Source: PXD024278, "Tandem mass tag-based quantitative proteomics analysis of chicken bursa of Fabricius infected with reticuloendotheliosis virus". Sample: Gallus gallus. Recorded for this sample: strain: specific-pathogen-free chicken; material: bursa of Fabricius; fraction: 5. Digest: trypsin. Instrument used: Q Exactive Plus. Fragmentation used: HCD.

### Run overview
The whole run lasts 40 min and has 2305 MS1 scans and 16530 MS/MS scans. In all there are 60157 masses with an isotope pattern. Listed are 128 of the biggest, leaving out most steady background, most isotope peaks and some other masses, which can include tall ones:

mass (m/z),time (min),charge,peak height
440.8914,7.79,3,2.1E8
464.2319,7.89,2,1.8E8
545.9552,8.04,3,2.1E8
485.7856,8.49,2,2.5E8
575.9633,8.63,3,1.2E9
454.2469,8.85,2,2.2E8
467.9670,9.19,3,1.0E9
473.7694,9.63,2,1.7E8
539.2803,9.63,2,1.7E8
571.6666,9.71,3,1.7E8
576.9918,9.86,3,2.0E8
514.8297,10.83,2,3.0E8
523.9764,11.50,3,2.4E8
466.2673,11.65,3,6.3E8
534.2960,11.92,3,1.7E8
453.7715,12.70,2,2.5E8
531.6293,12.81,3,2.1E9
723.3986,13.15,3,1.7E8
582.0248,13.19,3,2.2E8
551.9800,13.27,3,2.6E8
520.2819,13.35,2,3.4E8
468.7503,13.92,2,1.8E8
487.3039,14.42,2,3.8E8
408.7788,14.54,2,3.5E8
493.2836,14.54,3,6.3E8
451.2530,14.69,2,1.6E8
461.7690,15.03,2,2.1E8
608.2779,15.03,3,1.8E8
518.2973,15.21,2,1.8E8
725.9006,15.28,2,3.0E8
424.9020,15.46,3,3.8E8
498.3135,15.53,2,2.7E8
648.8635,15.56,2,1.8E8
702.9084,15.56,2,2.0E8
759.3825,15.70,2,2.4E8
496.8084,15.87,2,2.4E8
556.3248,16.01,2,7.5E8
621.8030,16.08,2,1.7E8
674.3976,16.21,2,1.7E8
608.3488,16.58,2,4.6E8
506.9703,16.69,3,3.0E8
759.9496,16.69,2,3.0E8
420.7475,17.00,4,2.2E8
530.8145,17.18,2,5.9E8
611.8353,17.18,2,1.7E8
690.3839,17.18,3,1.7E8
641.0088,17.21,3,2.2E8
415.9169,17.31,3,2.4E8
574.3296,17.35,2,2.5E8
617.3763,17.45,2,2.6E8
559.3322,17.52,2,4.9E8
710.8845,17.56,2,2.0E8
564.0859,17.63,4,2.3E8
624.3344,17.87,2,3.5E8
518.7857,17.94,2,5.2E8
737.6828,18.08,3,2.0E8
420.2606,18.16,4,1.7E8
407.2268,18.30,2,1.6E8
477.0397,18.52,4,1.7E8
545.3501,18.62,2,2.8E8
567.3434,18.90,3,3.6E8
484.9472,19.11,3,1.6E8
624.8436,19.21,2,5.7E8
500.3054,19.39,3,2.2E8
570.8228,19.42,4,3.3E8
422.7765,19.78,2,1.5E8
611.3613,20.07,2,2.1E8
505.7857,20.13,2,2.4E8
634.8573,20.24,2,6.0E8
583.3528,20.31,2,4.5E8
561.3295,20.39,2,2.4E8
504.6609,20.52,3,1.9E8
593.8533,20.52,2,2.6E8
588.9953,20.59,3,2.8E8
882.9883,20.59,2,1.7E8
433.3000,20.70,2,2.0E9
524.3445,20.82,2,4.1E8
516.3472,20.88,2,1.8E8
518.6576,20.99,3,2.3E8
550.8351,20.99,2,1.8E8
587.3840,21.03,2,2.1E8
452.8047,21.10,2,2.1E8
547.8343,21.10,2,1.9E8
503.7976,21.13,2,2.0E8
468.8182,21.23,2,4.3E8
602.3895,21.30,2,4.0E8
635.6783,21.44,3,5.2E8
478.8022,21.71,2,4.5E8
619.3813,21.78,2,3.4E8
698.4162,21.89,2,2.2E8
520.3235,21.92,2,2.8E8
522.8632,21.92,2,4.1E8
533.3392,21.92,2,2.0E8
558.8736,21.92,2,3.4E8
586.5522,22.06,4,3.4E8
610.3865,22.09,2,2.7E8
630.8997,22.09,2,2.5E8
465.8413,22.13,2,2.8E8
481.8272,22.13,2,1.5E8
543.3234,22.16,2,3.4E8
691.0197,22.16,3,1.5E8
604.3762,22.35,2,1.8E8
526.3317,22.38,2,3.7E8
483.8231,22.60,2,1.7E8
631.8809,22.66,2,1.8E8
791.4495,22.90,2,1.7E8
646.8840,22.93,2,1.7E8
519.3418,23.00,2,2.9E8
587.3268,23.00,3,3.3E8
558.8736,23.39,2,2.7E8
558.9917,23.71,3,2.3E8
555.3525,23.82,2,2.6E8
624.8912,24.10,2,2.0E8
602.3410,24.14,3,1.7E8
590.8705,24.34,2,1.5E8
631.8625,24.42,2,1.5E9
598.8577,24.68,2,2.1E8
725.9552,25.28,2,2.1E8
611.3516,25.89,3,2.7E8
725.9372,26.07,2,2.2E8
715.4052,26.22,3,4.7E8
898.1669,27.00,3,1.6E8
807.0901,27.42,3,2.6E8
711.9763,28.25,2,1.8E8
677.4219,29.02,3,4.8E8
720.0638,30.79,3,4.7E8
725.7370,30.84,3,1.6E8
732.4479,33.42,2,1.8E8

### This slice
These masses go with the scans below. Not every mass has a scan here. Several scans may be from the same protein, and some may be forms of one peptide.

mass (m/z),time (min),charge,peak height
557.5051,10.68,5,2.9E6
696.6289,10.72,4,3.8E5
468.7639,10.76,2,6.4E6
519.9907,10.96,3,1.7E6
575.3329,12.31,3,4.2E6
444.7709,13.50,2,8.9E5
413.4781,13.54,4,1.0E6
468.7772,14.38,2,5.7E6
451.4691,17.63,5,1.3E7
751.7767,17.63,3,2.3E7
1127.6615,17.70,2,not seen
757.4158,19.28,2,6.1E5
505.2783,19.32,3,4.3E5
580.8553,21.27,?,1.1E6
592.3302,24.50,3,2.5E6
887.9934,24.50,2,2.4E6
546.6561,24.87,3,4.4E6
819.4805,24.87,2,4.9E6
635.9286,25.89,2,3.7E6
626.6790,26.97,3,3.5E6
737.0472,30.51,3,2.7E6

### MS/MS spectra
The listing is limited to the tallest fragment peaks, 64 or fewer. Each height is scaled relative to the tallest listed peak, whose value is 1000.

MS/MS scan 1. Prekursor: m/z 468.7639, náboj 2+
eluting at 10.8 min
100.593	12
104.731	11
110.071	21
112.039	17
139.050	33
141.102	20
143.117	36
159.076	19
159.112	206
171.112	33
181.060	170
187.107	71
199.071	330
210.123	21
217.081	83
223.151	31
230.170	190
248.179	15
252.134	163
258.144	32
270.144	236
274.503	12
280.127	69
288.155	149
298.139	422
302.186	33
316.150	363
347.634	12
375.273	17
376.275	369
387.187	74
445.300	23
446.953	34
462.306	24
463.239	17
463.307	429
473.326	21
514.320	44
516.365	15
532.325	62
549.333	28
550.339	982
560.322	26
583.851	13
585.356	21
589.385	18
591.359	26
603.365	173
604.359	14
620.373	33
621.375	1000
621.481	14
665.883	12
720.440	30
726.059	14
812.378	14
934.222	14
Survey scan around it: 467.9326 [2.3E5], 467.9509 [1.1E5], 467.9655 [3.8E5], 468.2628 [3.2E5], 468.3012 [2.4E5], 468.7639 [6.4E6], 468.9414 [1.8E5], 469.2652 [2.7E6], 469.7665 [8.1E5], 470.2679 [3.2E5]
Marked peaks: 376.275 = y1 +K[+229.1629]; 463.307 = y2 +S; 550.339 = y3 +S; 621.375 = y4 +A; 720.440 = y5 +V; 217.081 = b2 +[+42.0106]-SS; 316.150 = b3 +V; 387.187 = b4 +A; 445.300 = y2-H2O; 532.325 = y3-H2O; 603.365 = y4-H2O; 302.186 = y4-H2O++; 199.071 = b2-H2O; 298.139 = b3-H2O; 288.155 = a3; 143.117 = int(VA-CO); 159.076 = int(AS); 159.112 = int(SV-CO); 171.112 = int(VA); 187.107 = int(SV); 258.144 = int(SVA); 230.170 = intact tag
Ranking: {"[+42.0106]-SSVASSK[+229.1629]": "almost certain, 99%"}
Source protein: Protein DEK (DEK, A0A8V0Y1P8)

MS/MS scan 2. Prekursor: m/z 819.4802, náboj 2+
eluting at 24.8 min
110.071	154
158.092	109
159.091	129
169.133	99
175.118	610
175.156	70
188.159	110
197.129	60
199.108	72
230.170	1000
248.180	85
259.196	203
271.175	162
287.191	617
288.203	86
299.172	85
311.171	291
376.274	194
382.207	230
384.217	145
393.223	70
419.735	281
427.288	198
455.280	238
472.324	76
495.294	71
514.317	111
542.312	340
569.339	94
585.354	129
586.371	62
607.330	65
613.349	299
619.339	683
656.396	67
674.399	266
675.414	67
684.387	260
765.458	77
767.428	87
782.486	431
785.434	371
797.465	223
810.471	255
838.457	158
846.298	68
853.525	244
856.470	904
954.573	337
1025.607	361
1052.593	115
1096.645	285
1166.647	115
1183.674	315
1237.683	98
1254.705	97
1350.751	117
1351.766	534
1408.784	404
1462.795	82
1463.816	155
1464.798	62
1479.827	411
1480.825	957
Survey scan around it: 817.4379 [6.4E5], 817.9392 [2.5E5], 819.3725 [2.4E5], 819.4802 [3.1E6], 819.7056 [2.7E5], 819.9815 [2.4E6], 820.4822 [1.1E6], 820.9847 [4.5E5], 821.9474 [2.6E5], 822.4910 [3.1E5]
Marked peaks: 175.118 = y1 +R; 288.203 = y2 +I; 472.324 = y4 +AL; 586.371 = y5 +N; 782.486 = y7 +PV; 853.525 = y8 +A; 954.573 = y9 +T; 1025.607 = y10 +A; 1096.645 = y11 +A; 1183.674 = y12 +S; 1254.705 = y13 +A; 1351.766 = y14 +P; 287.191 = b1 +[+229.1629]-G; 455.280 = b3 +PA; 542.312 = b4 +S; 613.349 = b5 +A; 684.387 = b6 +A; 785.434 = b7 +T; 856.470 = b8 +A; 1052.593 = b10 +PV; 1237.683 = b12 +NA; 1350.751 = b13 +L; 158.092 = y1-NH3; 271.175 = y2-NH3; 569.339 = y5-NH3; 765.458 = y7-NH3; 767.428 = b7-H2O; 838.457 = b8-H2O; 259.196 = a1; 427.288 = a3; 514.317 = a4; 585.354 = a5; 656.396 = a6; 810.471 = precursor-H2O++; 169.133 = int(PV-CO); 197.129 = int(PV); 299.172 = int(NAL); 311.171 = int(PVN); 382.207 = int(APVN); 495.294 = int(PVNAL); 230.170 = intact tag
Ranking: {"[+229.1629]-GPASAATAPVNALIR": "almost certain, 99%"}
Source protein: SRP receptor alpha subunit (SRPRA, A0A8V0ZYL0)

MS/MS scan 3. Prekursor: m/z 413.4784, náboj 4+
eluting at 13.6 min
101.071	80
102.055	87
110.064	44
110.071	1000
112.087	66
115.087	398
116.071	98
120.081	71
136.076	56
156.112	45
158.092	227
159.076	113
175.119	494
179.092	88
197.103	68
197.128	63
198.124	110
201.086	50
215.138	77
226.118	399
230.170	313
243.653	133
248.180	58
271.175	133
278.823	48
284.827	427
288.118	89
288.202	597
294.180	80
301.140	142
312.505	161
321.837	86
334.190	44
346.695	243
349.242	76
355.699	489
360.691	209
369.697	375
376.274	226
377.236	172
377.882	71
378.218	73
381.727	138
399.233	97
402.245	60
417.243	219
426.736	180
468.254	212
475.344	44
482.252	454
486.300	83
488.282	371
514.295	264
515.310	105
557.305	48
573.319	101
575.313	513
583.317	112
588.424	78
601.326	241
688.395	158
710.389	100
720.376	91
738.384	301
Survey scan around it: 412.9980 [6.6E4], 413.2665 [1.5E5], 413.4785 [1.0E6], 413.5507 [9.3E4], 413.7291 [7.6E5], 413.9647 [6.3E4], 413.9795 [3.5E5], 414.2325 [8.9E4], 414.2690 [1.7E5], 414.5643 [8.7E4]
Marked peaks: 175.119 = y1 +R; 288.202 = y2 +I; 417.243 = y3 +E; 488.282 = y4 +A; 575.313 = y5 +S; 688.395 = y6 +I; 377.236 = b1 +[+229.1629]-F; 514.295 = b2 +H; 601.326 = b3 +S; 738.384 = b4 +H; 369.697 = b4++; 482.252 = b6++ +PQ; 321.837 = b6+++; 158.092 = y1-NH3; 271.175 = y2-NH3; 399.233 = y3-H2O; 557.305 = y5-H2O; 583.317 = b3-H2O; 720.376 = b4-H2O; 360.691 = b4-H2O++; 349.242 = a1; 486.300 = a2; 710.389 = a4; 159.076 = int(SA); 198.124 = int(PQ-CO); 201.086 = int(AE); 226.118 = int(PQ); 288.118 = int(SAE); 101.071 = immonium Q; 102.055 = immonium E; 110.071 = immonium H; 112.087 = immonium R-NH3; 120.081 = immonium F; 230.170 = intact tag
Ranking: {"[+229.1629]-FHSHPQISAEIR": "almost certain, 99%"}
Source protein: Bystin like (BYSL, A0A8V1A650)

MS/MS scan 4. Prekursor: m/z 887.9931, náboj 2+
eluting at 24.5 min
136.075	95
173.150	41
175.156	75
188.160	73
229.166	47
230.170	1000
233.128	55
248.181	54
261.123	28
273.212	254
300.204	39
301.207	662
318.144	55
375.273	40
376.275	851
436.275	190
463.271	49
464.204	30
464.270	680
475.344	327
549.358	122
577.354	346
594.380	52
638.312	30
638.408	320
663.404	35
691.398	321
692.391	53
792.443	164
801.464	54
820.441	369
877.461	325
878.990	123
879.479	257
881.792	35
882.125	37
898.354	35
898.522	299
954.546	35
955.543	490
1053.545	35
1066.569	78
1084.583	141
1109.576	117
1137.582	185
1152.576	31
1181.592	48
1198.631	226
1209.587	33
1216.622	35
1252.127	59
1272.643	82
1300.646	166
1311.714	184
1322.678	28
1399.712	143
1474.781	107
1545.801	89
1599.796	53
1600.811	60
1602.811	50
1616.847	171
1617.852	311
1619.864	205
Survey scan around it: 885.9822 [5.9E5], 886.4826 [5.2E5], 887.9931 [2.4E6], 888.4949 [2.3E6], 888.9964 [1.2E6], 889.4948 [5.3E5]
Marked peaks: 376.275 = y1 +K[+229.1629]; 475.344 = y2 +V; 638.408 = y3 +Y; 801.464 = y4 +Y; 898.522 = y5 +P; 955.543 = y6 +G; 1084.583 = y7 +E; 1198.631 = y8 +N; 1311.714 = y9 +L; 1474.781 = y10 +Y; 301.207 = b1 +[+229.1629]-A; 464.270 = b2 +Y; 577.354 = b3 +L; 691.398 = b4 +N; 820.441 = b5 +E; 877.461 = b6 +G; 1137.582 = b8 +PY; 1300.646 = b9 +Y; 1399.712 = b10 +V; 1066.569 = y7-H2O; 273.212 = a1; 436.275 = a2; 549.358 = a3; 663.404 = a4; 792.443 = a5; 1109.576 = a8; 1272.643 = a9; 878.990 = precursor-H2O++; 879.479 = precursor-NH3++; 233.128 = int(PY-CO); 261.123 = int(PY); 318.144 = int(GPY); 136.075 = immonium Y; 230.170 = intact tag
Ranking: {"[+229.1629]-AYLNEGPYYVK[+229.1629]": "almost certain, 99%"}
Source protein: 26S proteasome non-ATPase regulatory subunit 5 (PSMD5, A0A8V1AGU4)

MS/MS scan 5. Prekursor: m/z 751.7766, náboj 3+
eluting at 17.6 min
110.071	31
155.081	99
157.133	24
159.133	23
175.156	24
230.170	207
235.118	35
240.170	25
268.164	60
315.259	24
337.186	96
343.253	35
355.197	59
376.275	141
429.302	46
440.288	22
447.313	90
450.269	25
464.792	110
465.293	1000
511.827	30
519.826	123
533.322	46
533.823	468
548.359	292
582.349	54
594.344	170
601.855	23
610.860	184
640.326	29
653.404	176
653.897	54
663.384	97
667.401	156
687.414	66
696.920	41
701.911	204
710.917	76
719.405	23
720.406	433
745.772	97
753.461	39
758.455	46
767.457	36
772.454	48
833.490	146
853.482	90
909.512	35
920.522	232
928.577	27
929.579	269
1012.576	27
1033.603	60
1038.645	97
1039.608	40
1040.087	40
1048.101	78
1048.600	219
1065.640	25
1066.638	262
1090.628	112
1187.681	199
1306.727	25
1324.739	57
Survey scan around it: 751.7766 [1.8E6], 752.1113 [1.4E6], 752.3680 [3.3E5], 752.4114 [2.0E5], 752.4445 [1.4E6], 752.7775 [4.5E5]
Marked peaks: 376.275 = y1 +K[+229.1629]; 447.313 = y2 +A; 548.359 = y3 +T; 663.384 = y4 +D; 720.406 = y5 +G; 833.490 = y6 +I; 920.522 = y7 +S; 1033.603 = y8 +L; 1090.628 = y9 +G; 1187.681 = y10 +P; 594.344 = y10++; 1324.739 = y11 +H; 343.253 = b1 +[+229.1629]-I; 929.579 = b4 +K[+229.1629]ND; 465.293 = b4++; 1066.638 = b5 +H; 533.823 = b5++; 582.349 = b6++ +P; 610.860 = b7++ +G; 667.401 = b8++ +L; 710.917 = b9++ +S; 767.457 = b10++ +I; 853.482 = b12++ +GD; 429.302 = y2-H2O; 1306.727 = y11-H2O; 601.855 = b7-H2O++; 701.911 = b9-H2O++; 758.455 = b10-H2O++; 315.259 = a1; 1038.645 = a5; 745.772 = precursor-H2O+++; 155.081 = int(PG); 235.118 = int(HP); 268.164 = int(PGL); 355.197 = int(PGLS); 110.071 = immonium H; 230.170 = intact tag
Ranking: {"[+229.1629]-IK[+229.1629]NDHPGLSIGDTAK[+229.1629]": "almost certain, 99%"}
Source protein: High mobility group protein B2 (HMGB2, P26584)

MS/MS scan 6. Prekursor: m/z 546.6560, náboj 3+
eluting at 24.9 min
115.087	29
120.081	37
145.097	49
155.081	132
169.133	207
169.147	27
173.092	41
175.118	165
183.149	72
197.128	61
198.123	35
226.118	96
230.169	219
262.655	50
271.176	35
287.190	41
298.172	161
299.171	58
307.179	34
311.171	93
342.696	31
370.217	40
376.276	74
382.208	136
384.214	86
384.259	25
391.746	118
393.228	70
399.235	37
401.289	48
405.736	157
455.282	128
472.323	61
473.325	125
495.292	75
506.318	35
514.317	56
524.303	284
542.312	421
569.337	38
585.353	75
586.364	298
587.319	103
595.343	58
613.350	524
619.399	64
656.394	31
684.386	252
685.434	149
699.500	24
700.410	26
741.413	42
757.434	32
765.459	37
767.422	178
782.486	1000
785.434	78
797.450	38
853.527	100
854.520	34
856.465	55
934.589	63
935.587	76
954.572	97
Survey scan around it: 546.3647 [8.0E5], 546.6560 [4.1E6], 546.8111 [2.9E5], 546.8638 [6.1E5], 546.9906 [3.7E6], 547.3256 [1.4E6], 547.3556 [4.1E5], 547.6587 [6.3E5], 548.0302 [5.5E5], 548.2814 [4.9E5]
Same neutral mass as scan 2, at another charge and at about the same time. Recurring here: that scan's b7, b8, y1, y4, y5, y7, y8 and y9.
Marked peaks: 175.118 = y1 +R; 401.289 = y3 +LI; 472.323 = y4 +A; 586.364 = y5 +N; 685.434 = y6 +V; 782.486 = y7 +P; 391.746 = y7++; 853.527 = y8 +A; 954.572 = y9 +T; 287.190 = b1 +[+229.1629]-G; 455.282 = b3 +PA; 542.312 = b4 +S; 613.350 = b5 +A; 684.386 = b6 +A; 785.434 = b7 +T; 856.465 = b8 +A; 271.176 = y2-NH3; 384.259 = y3-NH3; 569.337 = y5-NH3; 765.459 = y7-NH3; 524.303 = b4-H2O; 595.343 = b5-H2O; 767.422 = b7-H2O; 514.317 = a4; 585.353 = a5; 656.394 = a6; 757.434 = a7; 145.097 = int(AT-CO); 155.081 = int(AT-H2O); 169.133 = int(PV-CO); 173.092 = int(AT); 197.128 = int(PV); 299.171 = int(NAL); 311.171 = int(PVN); 382.208 = int(APVN); 495.292 = int(PVNAL); 230.169 = intact tag
Ranking: {"[+229.1629]-GPASAATAPVNALIR": "almost certain, 99%"}
Source protein: SRP receptor alpha subunit (SRPRA, A0A8V0ZYL0)

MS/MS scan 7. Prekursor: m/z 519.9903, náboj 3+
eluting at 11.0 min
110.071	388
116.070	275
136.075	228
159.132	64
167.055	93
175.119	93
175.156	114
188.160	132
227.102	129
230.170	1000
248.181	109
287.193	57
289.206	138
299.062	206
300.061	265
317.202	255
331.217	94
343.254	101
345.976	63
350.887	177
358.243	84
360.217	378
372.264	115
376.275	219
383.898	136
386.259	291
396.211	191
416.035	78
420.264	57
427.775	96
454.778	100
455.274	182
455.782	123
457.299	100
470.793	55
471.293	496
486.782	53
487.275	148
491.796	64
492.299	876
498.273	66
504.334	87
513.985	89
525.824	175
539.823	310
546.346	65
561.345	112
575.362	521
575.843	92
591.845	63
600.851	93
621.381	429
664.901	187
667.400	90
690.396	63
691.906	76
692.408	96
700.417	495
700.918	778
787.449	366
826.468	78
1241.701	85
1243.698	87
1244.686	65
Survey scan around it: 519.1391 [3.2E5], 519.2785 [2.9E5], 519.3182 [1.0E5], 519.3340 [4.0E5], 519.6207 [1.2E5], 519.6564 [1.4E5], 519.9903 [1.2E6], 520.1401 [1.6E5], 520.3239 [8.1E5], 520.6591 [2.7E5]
Marked peaks: 376.275 = y1 +K[+229.1629]; 504.334 = y2 +Q; 690.396 = y4 +DA; 787.449 = y5 +P; 621.381 = y7++ +PK[+229.1629]; 317.202 = b1 +[+229.1629]-S; 386.259 = b3++ +PK[+229.1629]; 492.299 = b5++ +PD; 591.845 = b7++ +AQ; 289.206 = a1; 513.985 = precursor-H2O+++; 667.400 = int(PK[+229.1629]PD); 230.170 = intact tag
Ranking: {"[+229.1629]-SPK[+229.1629]PDAQK[+229.1629]": "almost certain, 99%"}
Source protein: SRP receptor alpha subunit (SRPRA, A0A8V0ZYL0)

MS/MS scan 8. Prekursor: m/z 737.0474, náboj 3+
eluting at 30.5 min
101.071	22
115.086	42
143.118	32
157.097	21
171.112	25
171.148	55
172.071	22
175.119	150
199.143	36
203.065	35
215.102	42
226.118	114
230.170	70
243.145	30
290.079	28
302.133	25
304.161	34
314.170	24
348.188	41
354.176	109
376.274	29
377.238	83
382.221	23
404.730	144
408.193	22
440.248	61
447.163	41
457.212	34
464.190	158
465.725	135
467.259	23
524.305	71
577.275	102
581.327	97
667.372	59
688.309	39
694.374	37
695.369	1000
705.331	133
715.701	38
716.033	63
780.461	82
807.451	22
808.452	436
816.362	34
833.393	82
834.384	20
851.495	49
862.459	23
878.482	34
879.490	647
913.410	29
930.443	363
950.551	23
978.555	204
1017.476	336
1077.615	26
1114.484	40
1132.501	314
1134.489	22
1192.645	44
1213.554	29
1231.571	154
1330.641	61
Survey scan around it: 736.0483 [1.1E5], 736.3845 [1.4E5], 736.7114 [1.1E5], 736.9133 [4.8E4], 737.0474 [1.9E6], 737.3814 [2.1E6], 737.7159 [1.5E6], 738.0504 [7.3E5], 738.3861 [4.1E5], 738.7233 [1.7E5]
Marked peaks: 175.119 = y1 +R; 304.161 = y2 +E; 464.190 = y3 +C[+57.0215]; 577.275 = y4 +I; 705.331 = y5 +Q; 833.393 = y6 +Q; 930.443 = y7 +P; 465.725 = y7++; 1017.476 = y8 +S; 1132.501 = y9 +D; 1231.571 = y10 +V; 1330.641 = y11 +V; 377.238 = b1 +[+229.1629]-F; 524.305 = b2 +F; 581.327 = b3 +G; 695.369 = b4 +N; 808.452 = b5 +L; 879.490 = b6 +A; 978.555 = b7 +V; 1192.645 = b9 +VD; 447.163 = y3-NH3; 688.309 = y5-NH3; 816.362 = y6-NH3; 408.193 = y6-H2O++; 913.410 = y7-NH3; 457.212 = y7-NH3++; 1114.484 = y9-H2O; 1213.554 = y10-H2O; 862.459 = b6-NH3; 667.372 = a4; 780.461 = a5; 851.495 = a6; 143.118 = int(AV-CO); 171.112 = int(AV); 171.148 = int(VV-CO); 172.071 = int(GN); 199.143 = int(VV); 203.065 = int(DS); 215.102 = int(VD); 226.118 = int(PQ); 290.079 = int(C[+57.0215]E); 302.133 = int(VDS); 314.170 = int(VVD); 354.176 = int(PQQ); 467.259 = int(PQQI); 101.071 = immonium Q; 230.170 = intact tag
Ranking: {"[+229.1629]-FFGNLAVVDSPQQIC[+57.0215]ER": "almost certain, 99%"}
Source protein: 26S proteasome non-ATPase regulatory subunit 5 (PSMD5, A0A8V1AGU4)

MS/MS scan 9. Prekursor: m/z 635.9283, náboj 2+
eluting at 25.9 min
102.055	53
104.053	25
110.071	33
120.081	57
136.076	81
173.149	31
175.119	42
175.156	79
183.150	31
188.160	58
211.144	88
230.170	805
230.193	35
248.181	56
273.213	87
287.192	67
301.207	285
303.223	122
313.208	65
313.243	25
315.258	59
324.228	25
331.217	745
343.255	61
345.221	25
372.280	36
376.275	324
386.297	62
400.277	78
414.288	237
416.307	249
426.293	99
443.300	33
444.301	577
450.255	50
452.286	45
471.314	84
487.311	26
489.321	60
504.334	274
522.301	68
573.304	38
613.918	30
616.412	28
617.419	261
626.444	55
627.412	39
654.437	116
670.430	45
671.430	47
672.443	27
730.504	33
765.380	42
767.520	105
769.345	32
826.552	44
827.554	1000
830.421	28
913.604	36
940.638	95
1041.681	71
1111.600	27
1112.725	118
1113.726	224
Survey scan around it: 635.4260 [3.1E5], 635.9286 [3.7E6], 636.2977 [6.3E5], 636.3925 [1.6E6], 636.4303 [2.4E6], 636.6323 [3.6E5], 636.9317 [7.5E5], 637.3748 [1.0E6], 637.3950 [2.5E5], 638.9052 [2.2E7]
Marked peaks: 376.275 = y1 +K[+229.1629]; 504.334 = y2 +Q; 617.419 = y3 +I; 730.504 = y4 +I; 827.554 = y5 +P; 940.638 = y6 +I; 331.217 = b1 +[+229.1629]-T; 444.301 = b2 +I; 654.437 = b4 +PI; 767.520 = b5 +I; 487.311 = y2-NH3; 426.293 = b2-H2O; 303.223 = a1; 416.307 = a2; 626.444 = a4; 627.412 = precursor-NH3++; 183.150 = int(IP-CO); 211.144 = int(IP); 324.228 = int(IPI); 452.286 = int(PIIQ); 230.170 = intact tag
Ranking: {"[+229.1629]-TIPIIQK[+229.1629]": "almost certain, 99%"}
Source protein: All-trans-retinol 13,14-reductase (RETSAT, A0A8V0ZCJ6)

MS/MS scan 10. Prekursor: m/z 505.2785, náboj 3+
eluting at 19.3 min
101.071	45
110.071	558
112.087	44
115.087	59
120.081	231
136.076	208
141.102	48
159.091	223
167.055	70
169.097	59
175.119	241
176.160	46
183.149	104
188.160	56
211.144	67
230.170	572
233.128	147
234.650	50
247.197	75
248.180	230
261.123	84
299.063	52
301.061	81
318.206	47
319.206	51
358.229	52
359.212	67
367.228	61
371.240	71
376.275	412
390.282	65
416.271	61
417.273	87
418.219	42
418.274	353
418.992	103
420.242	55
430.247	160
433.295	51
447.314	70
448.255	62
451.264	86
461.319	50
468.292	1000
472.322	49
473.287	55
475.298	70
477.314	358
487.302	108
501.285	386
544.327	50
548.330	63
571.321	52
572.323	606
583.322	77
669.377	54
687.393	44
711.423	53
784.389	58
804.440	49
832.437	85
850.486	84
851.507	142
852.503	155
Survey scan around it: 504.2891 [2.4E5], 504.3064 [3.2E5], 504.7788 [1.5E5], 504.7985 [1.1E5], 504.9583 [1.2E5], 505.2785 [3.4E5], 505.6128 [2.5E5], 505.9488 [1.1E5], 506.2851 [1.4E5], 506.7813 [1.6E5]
Marked peaks: 175.119 = y1 +R; 371.240 = y3 +PV; 468.292 = y4 +P; 234.650 = y4++; 583.322 = y5 +D; 359.212 = b1 +[+229.1629]-E; 430.247 = b2 +A; 501.285 = b3 +A; 572.323 = b4 +A; 669.377 = b5 +P; 832.437 = b6 +Y; 451.264 = y4-NH3; 473.287 = a3; 544.327 = a4; 804.440 = a6; 112.087 = immonium R-NH3; 136.076 = immonium Y; 230.170 = intact tag
Ranking: {"[+229.1629]-EAAAPYVDPPVR": "almost certain, 99%"}
Source protein: exodeoxyribonuclease III (chApex1, B3Y932)

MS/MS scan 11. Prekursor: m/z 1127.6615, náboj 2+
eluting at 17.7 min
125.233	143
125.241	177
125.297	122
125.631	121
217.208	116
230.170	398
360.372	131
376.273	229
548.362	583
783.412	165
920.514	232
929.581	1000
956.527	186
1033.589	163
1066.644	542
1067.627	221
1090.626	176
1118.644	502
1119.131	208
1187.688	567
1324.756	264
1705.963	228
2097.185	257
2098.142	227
Marked peaks: 376.273 = y1 +K[+229.1629]; 548.362 = y3 +TA; 920.514 = y7; 1033.589 = y8 +L; 1090.626 = y9 +G; 1187.688 = y10 +P; 1324.756 = y11 +H; 929.581 = b4; 1066.644 = b5 +H; 1705.963 = b12; 1118.644 = precursor-NH3++; 230.170 = intact tag
Ranking: {"[+229.1629]-IK[+229.1629]NDHPGLSIGDTAK[+229.1629] selected as M+1": "almost certain, 99%"}
Source protein: High mobility group protein B2 (HMGB2, P26584)

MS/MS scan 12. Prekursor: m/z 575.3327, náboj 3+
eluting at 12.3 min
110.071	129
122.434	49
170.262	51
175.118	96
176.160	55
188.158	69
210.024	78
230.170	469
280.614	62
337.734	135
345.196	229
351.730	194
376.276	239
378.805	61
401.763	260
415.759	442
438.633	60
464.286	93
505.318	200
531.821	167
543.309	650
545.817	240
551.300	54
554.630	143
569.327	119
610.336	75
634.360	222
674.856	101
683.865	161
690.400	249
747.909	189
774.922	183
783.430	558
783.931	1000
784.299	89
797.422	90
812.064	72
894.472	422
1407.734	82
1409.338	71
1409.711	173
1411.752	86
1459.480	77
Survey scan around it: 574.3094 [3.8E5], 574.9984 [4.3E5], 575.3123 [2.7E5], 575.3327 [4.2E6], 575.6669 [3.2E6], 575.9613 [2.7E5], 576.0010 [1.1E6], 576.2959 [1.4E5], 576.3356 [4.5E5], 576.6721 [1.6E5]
Marked peaks: 376.276 = y1 +K[+229.1629]; 505.318 = y2 +Q[+0.9840]; 634.360 = y3 +E; 797.422 = y4 +Y; 894.472 = y5 +P; 690.400 = y7++ +K[+229.1629]Q; 345.196 = b1 +[+229.1629]-D; 351.730 = b2++ +K[+229.1629]; 415.759 = b3++ +Q; 464.286 = b4++ +P; 545.817 = b5++ +Y; 610.336 = b6++ +E; 674.856 = b7++ +Q[+0.9840]; 569.327 = precursor-H2O+++; 230.170 = intact tag
Ranking: {"[+229.1629]-DK[+229.1629]QPYEQ[+0.9840]K[+229.1629]": "almost certain, 99%"}
Source protein: High mobility group protein B2 (HMGB2, P26584)

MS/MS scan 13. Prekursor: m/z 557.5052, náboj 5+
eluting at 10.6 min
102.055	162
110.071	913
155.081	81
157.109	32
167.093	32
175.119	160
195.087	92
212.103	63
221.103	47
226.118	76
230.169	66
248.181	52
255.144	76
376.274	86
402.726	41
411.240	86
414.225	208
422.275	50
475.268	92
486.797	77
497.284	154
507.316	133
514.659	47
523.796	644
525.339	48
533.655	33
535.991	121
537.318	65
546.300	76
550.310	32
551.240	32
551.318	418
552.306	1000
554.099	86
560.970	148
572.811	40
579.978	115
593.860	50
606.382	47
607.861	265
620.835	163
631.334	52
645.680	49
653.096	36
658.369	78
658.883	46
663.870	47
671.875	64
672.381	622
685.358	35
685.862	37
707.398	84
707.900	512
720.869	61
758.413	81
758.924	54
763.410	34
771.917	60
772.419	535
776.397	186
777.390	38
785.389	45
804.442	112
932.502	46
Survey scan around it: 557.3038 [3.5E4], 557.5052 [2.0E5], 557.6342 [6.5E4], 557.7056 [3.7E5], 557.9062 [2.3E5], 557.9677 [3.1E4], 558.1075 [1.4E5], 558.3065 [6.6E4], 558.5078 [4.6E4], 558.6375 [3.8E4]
Marked peaks: 175.119 = y1 +R; 497.284 = y4 +PPQ; 411.240 = y7++ +PAR; 475.268 = y9++ +GA; 523.796 = y10++ +P; 552.306 = y11++ +G; 620.835 = y12++ +H; 414.225 = y12+++; 685.358 = y13++ +E; 720.869 = y14++ +A; 785.389 = y15++ +E; 422.275 = b3++ +[+229.1629]-K[+229.1629]QQ; 486.797 = b4++ +E; 551.318 = b5++ +E; 607.861 = b6++ +L; 672.381 = b7++ +E; 707.900 = b8++ +A; 772.419 = b9++ +E; 560.970 = b10+++ +H; 579.978 = b11+++ +G; 631.334 = b13+++ +PG; 157.109 = y1-H2O; 707.398 = y6-NH3; 804.442 = y7-NH3; 402.726 = y7-NH3++; 932.502 = y9-NH3; 776.397 = y15-H2O++; 663.870 = b7-NH3++; 763.410 = b9-H2O++; 554.099 = precursor-NH3^5; 155.081 = int(GP); 167.093 = int(HG-CO); 195.087 = int(HG); 212.103 = int(GPG); 226.118 = int(PQ); 550.310 = int(PGAPAR); 102.055 = immonium E; 110.071 = immonium H; 230.169 = intact tag; 685.862 = y13++ 13C
Ranking: {"[+229.1629]-K[+229.1629]QQEELEAEHGPGAPARPPQR": "almost certain, 99%"}
Source protein: Bystin like (BYSL, A0A8V1A650)

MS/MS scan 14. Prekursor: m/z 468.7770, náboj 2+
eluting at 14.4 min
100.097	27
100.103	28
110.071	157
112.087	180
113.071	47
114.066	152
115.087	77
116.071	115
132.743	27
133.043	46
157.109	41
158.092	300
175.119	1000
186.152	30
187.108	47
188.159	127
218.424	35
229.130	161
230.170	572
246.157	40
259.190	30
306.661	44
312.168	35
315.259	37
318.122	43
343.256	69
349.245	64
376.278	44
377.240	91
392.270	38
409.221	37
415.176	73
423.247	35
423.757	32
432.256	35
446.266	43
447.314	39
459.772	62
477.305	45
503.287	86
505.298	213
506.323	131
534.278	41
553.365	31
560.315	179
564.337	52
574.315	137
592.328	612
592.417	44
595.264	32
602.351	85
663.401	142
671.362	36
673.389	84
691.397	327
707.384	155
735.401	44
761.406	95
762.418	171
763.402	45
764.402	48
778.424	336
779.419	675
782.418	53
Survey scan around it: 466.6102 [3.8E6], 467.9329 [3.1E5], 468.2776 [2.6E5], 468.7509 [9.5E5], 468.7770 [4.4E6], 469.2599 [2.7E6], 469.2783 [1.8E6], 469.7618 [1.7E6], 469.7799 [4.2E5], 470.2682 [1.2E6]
Marked peaks: 175.119 = y1 +R; 246.157 = y2 +A; 432.256 = y4 +SV; 503.287 = y5 +A; 560.315 = y6 +G; 377.240 = b1 +[+229.1629]-F; 505.298 = b3 +GA; 592.328 = b4 +S; 691.397 = b5 +V; 157.109 = y1-H2O; 158.092 = y1-NH3; 229.130 = y2-NH3; 574.315 = b4-H2O; 673.389 = b5-H2O; 349.245 = a1; 477.305 = a3; 564.337 = a4; 663.401 = a5; 459.772 = precursor-H2O++; 187.108 = int(SV); 112.087 = immonium R-NH3; 230.170 = intact tag
Ranking: {"[+229.1629]-FGASVAR": "almost certain, 99%"}
Source protein: Integrin subunit alpha D (ITGAD, A0A8V0Z045)

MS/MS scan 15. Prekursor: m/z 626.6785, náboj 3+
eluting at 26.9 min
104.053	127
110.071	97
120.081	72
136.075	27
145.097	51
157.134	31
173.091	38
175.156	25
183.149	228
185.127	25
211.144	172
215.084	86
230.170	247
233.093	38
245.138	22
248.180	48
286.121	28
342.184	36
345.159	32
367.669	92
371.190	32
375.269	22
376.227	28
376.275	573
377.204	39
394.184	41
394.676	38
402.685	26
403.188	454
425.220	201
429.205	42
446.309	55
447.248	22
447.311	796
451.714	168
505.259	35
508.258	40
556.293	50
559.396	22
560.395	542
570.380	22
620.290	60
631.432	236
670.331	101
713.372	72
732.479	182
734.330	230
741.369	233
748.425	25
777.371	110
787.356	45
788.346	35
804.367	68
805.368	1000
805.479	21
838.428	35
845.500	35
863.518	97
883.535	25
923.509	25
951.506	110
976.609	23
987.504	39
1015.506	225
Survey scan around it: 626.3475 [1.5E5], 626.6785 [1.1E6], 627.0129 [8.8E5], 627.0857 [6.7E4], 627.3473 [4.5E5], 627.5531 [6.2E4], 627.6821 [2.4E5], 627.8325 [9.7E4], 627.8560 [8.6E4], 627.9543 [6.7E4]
Marked peaks: 376.275 = y1 +K[+229.1629]; 447.311 = y2 +A; 560.395 = y3 +L; 631.432 = y4 +A; 732.479 = y5 +T; 863.518 = y6 +M; 976.609 = y7 +L; 377.204 = b1 +[+229.1629]-M[+15.9949]; 505.259 = b2 +Q; 620.290 = b3 +D; 734.330 = b4 +N; 805.368 = b5 +A; 1015.506 = b7 +PL; 556.293 = b3-CH4SO; 670.331 = b4-CH4SO; 741.369 = b5-CH4SO; 787.356 = b5-H2O; 788.346 = b5-NH3; 838.428 = b6-CH4SO; 951.506 = b7-CH4SO; 777.371 = a5; 987.504 = a7; 145.097 = int(TA-CO); 157.134 = int(AL-CO); 173.091 = int(TA); 183.149 = int(PL-CO); 185.127 = int(AL); 211.144 = int(PL); 215.084 = int(MT-H2O); 233.093 = int(MT); 342.184 = int(PLM); 104.053 = immonium M; 230.170 = intact tag
Ranking: {"[+229.1629]-M[+15.9949]QDNAPLMTALAK[+229.1629]": "almost certain, 99%"}
Source protein: SRP receptor alpha subunit (SRPRA, A0A8V0ZYL0)

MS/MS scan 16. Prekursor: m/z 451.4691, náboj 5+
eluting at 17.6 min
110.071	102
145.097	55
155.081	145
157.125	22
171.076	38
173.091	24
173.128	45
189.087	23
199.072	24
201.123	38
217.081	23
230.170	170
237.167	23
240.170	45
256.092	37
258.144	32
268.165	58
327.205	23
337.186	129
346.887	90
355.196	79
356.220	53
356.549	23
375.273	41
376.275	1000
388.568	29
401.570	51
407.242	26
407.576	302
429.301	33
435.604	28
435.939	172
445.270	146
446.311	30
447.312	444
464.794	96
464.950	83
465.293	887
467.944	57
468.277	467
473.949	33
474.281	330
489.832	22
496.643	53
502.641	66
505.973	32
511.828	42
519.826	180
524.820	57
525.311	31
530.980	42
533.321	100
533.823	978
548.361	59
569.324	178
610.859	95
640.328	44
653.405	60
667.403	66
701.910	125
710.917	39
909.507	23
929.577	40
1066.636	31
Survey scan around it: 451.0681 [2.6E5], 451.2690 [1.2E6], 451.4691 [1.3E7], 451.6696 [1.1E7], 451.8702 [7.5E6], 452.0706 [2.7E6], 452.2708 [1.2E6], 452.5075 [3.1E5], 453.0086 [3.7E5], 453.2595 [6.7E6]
Same neutral mass as scan 5, at another charge and at about the same time. Shared peaks include that scan's b5, b5++, b7++, b8++, b9++, y1, y2 and y3.
Marked peaks: 376.275 = y1 +K[+229.1629]; 447.312 = y2 +A; 548.361 = y3 +T; 929.577 = b4; 465.293 = b4++; 1066.636 = b5 +H; 533.823 = b5++; 356.220 = b5+++; 388.568 = b6+++ +P; 610.859 = b7++ +G; 407.576 = b7+++; 667.403 = b8++ +L; 445.270 = b8+++; 710.917 = b9++ +S; 474.281 = b9+++; 530.980 = b11+++ +IG; 569.324 = b12+++ +D; 429.301 = y2-H2O; 524.820 = b5-H2O++; 525.311 = b5-NH3++; 701.910 = b9-H2O++; 145.097 = int(TA-CO); 155.081 = int(PG); 173.091 = int(TA); 173.128 = int(LS-CO); 189.087 = int(DT-CO); 199.072 = int(DT-H2O); 201.123 = int(LS); 217.081 = int(DT); 258.144 = int(GLS); 268.165 = int(PGL); 355.196 = int(PGLS); 468.277 = int(PGLSI); 110.071 = immonium H; 230.170 = intact tag
Ranking: {"[+229.1629]-IK[+229.1629]NDHPGLSIGDTAK[+229.1629]": "almost certain, 99%"}
Source protein: High mobility group protein B2 (HMGB2, P26584)

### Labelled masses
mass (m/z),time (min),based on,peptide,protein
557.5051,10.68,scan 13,[+229.1629]-K[+229.1629]QQEELEAEHGPGAPARPPQR,BYSL
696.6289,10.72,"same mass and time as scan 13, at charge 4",[+229.1629]-K[+229.1629]QQEELEAEHGPGAPARPPQR,BYSL
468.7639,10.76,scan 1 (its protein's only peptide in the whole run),[+42.0106]-SSVASSK[+229.1629],DEK (rests on one peptide)
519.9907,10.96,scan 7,[+229.1629]-SPK[+229.1629]PDAQK[+229.1629],SRPRA
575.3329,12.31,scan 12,[+229.1629]-DK[+229.1629]QPYEQ[+0.9840]K[+229.1629],HMGB2
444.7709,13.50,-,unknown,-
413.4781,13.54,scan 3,[+229.1629]-FHSHPQISAEIR,BYSL
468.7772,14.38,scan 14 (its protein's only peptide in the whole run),[+229.1629]-FGASVAR,ITGAD (rests on one peptide)
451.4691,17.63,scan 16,[+229.1629]-IK[+229.1629]NDHPGLSIGDTAK[+229.1629],HMGB2
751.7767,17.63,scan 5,[+229.1629]-IK[+229.1629]NDHPGLSIGDTAK[+229.1629],HMGB2
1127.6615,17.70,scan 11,[+229.1629]-IK[+229.1629]NDHPGLSIGDTAK[+229.1629] selected as M+1,HMGB2
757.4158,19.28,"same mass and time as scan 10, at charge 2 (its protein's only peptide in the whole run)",[+229.1629]-EAAAPYVDPPVR,chApex1 (rests on one peptide)
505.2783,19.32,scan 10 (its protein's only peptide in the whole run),[+229.1629]-EAAAPYVDPPVR,chApex1 (rests on one peptide)
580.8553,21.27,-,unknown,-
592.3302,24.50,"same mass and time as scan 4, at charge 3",[+229.1629]-AYLNEGPYYVK[+229.1629],PSMD5
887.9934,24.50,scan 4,[+229.1629]-AYLNEGPYYVK[+229.1629],PSMD5
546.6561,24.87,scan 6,[+229.1629]-GPASAATAPVNALIR,SRPRA
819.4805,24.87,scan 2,[+229.1629]-GPASAATAPVNALIR,SRPRA
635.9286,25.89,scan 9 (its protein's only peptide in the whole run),[+229.1629]-TIPIIQK[+229.1629],RETSAT (rests on one peptide)
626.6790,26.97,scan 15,[+229.1629]-M[+15.9949]QDNAPLMTALAK[+229.1629],SRPRA
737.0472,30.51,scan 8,[+229.1629]-FFGNLAVVDSPQQIC[+57.0215]ER,PSMD5

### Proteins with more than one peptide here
- Scans 2, 6, 7 and 15: 3 peptides of SRP receptor alpha subunit (SRPRA, A0A8V0ZYL0). These scans cover residues 23-37, 232-239 and 531-543 of its 734 residues.
- Scans 3 and 13: 2 peptides of Bystin like (BYSL, A0A8V1A650). These scans cover residues 57-77 and 397-408 of its 428 residues.
- Scans 4 and 8: 2 peptides of 26S proteasome non-ATPase regulatory subunit 5 (PSMD5, A0A8V1AGU4). These scans cover residues 276-292 and 483-493 of its 504 residues.
- Scans 5, 11, 12 and 16: 2 peptides of High mobility group protein B2 (HMGB2, P26584). These scans cover residues 113-127 and 140-147 of its 207 residues.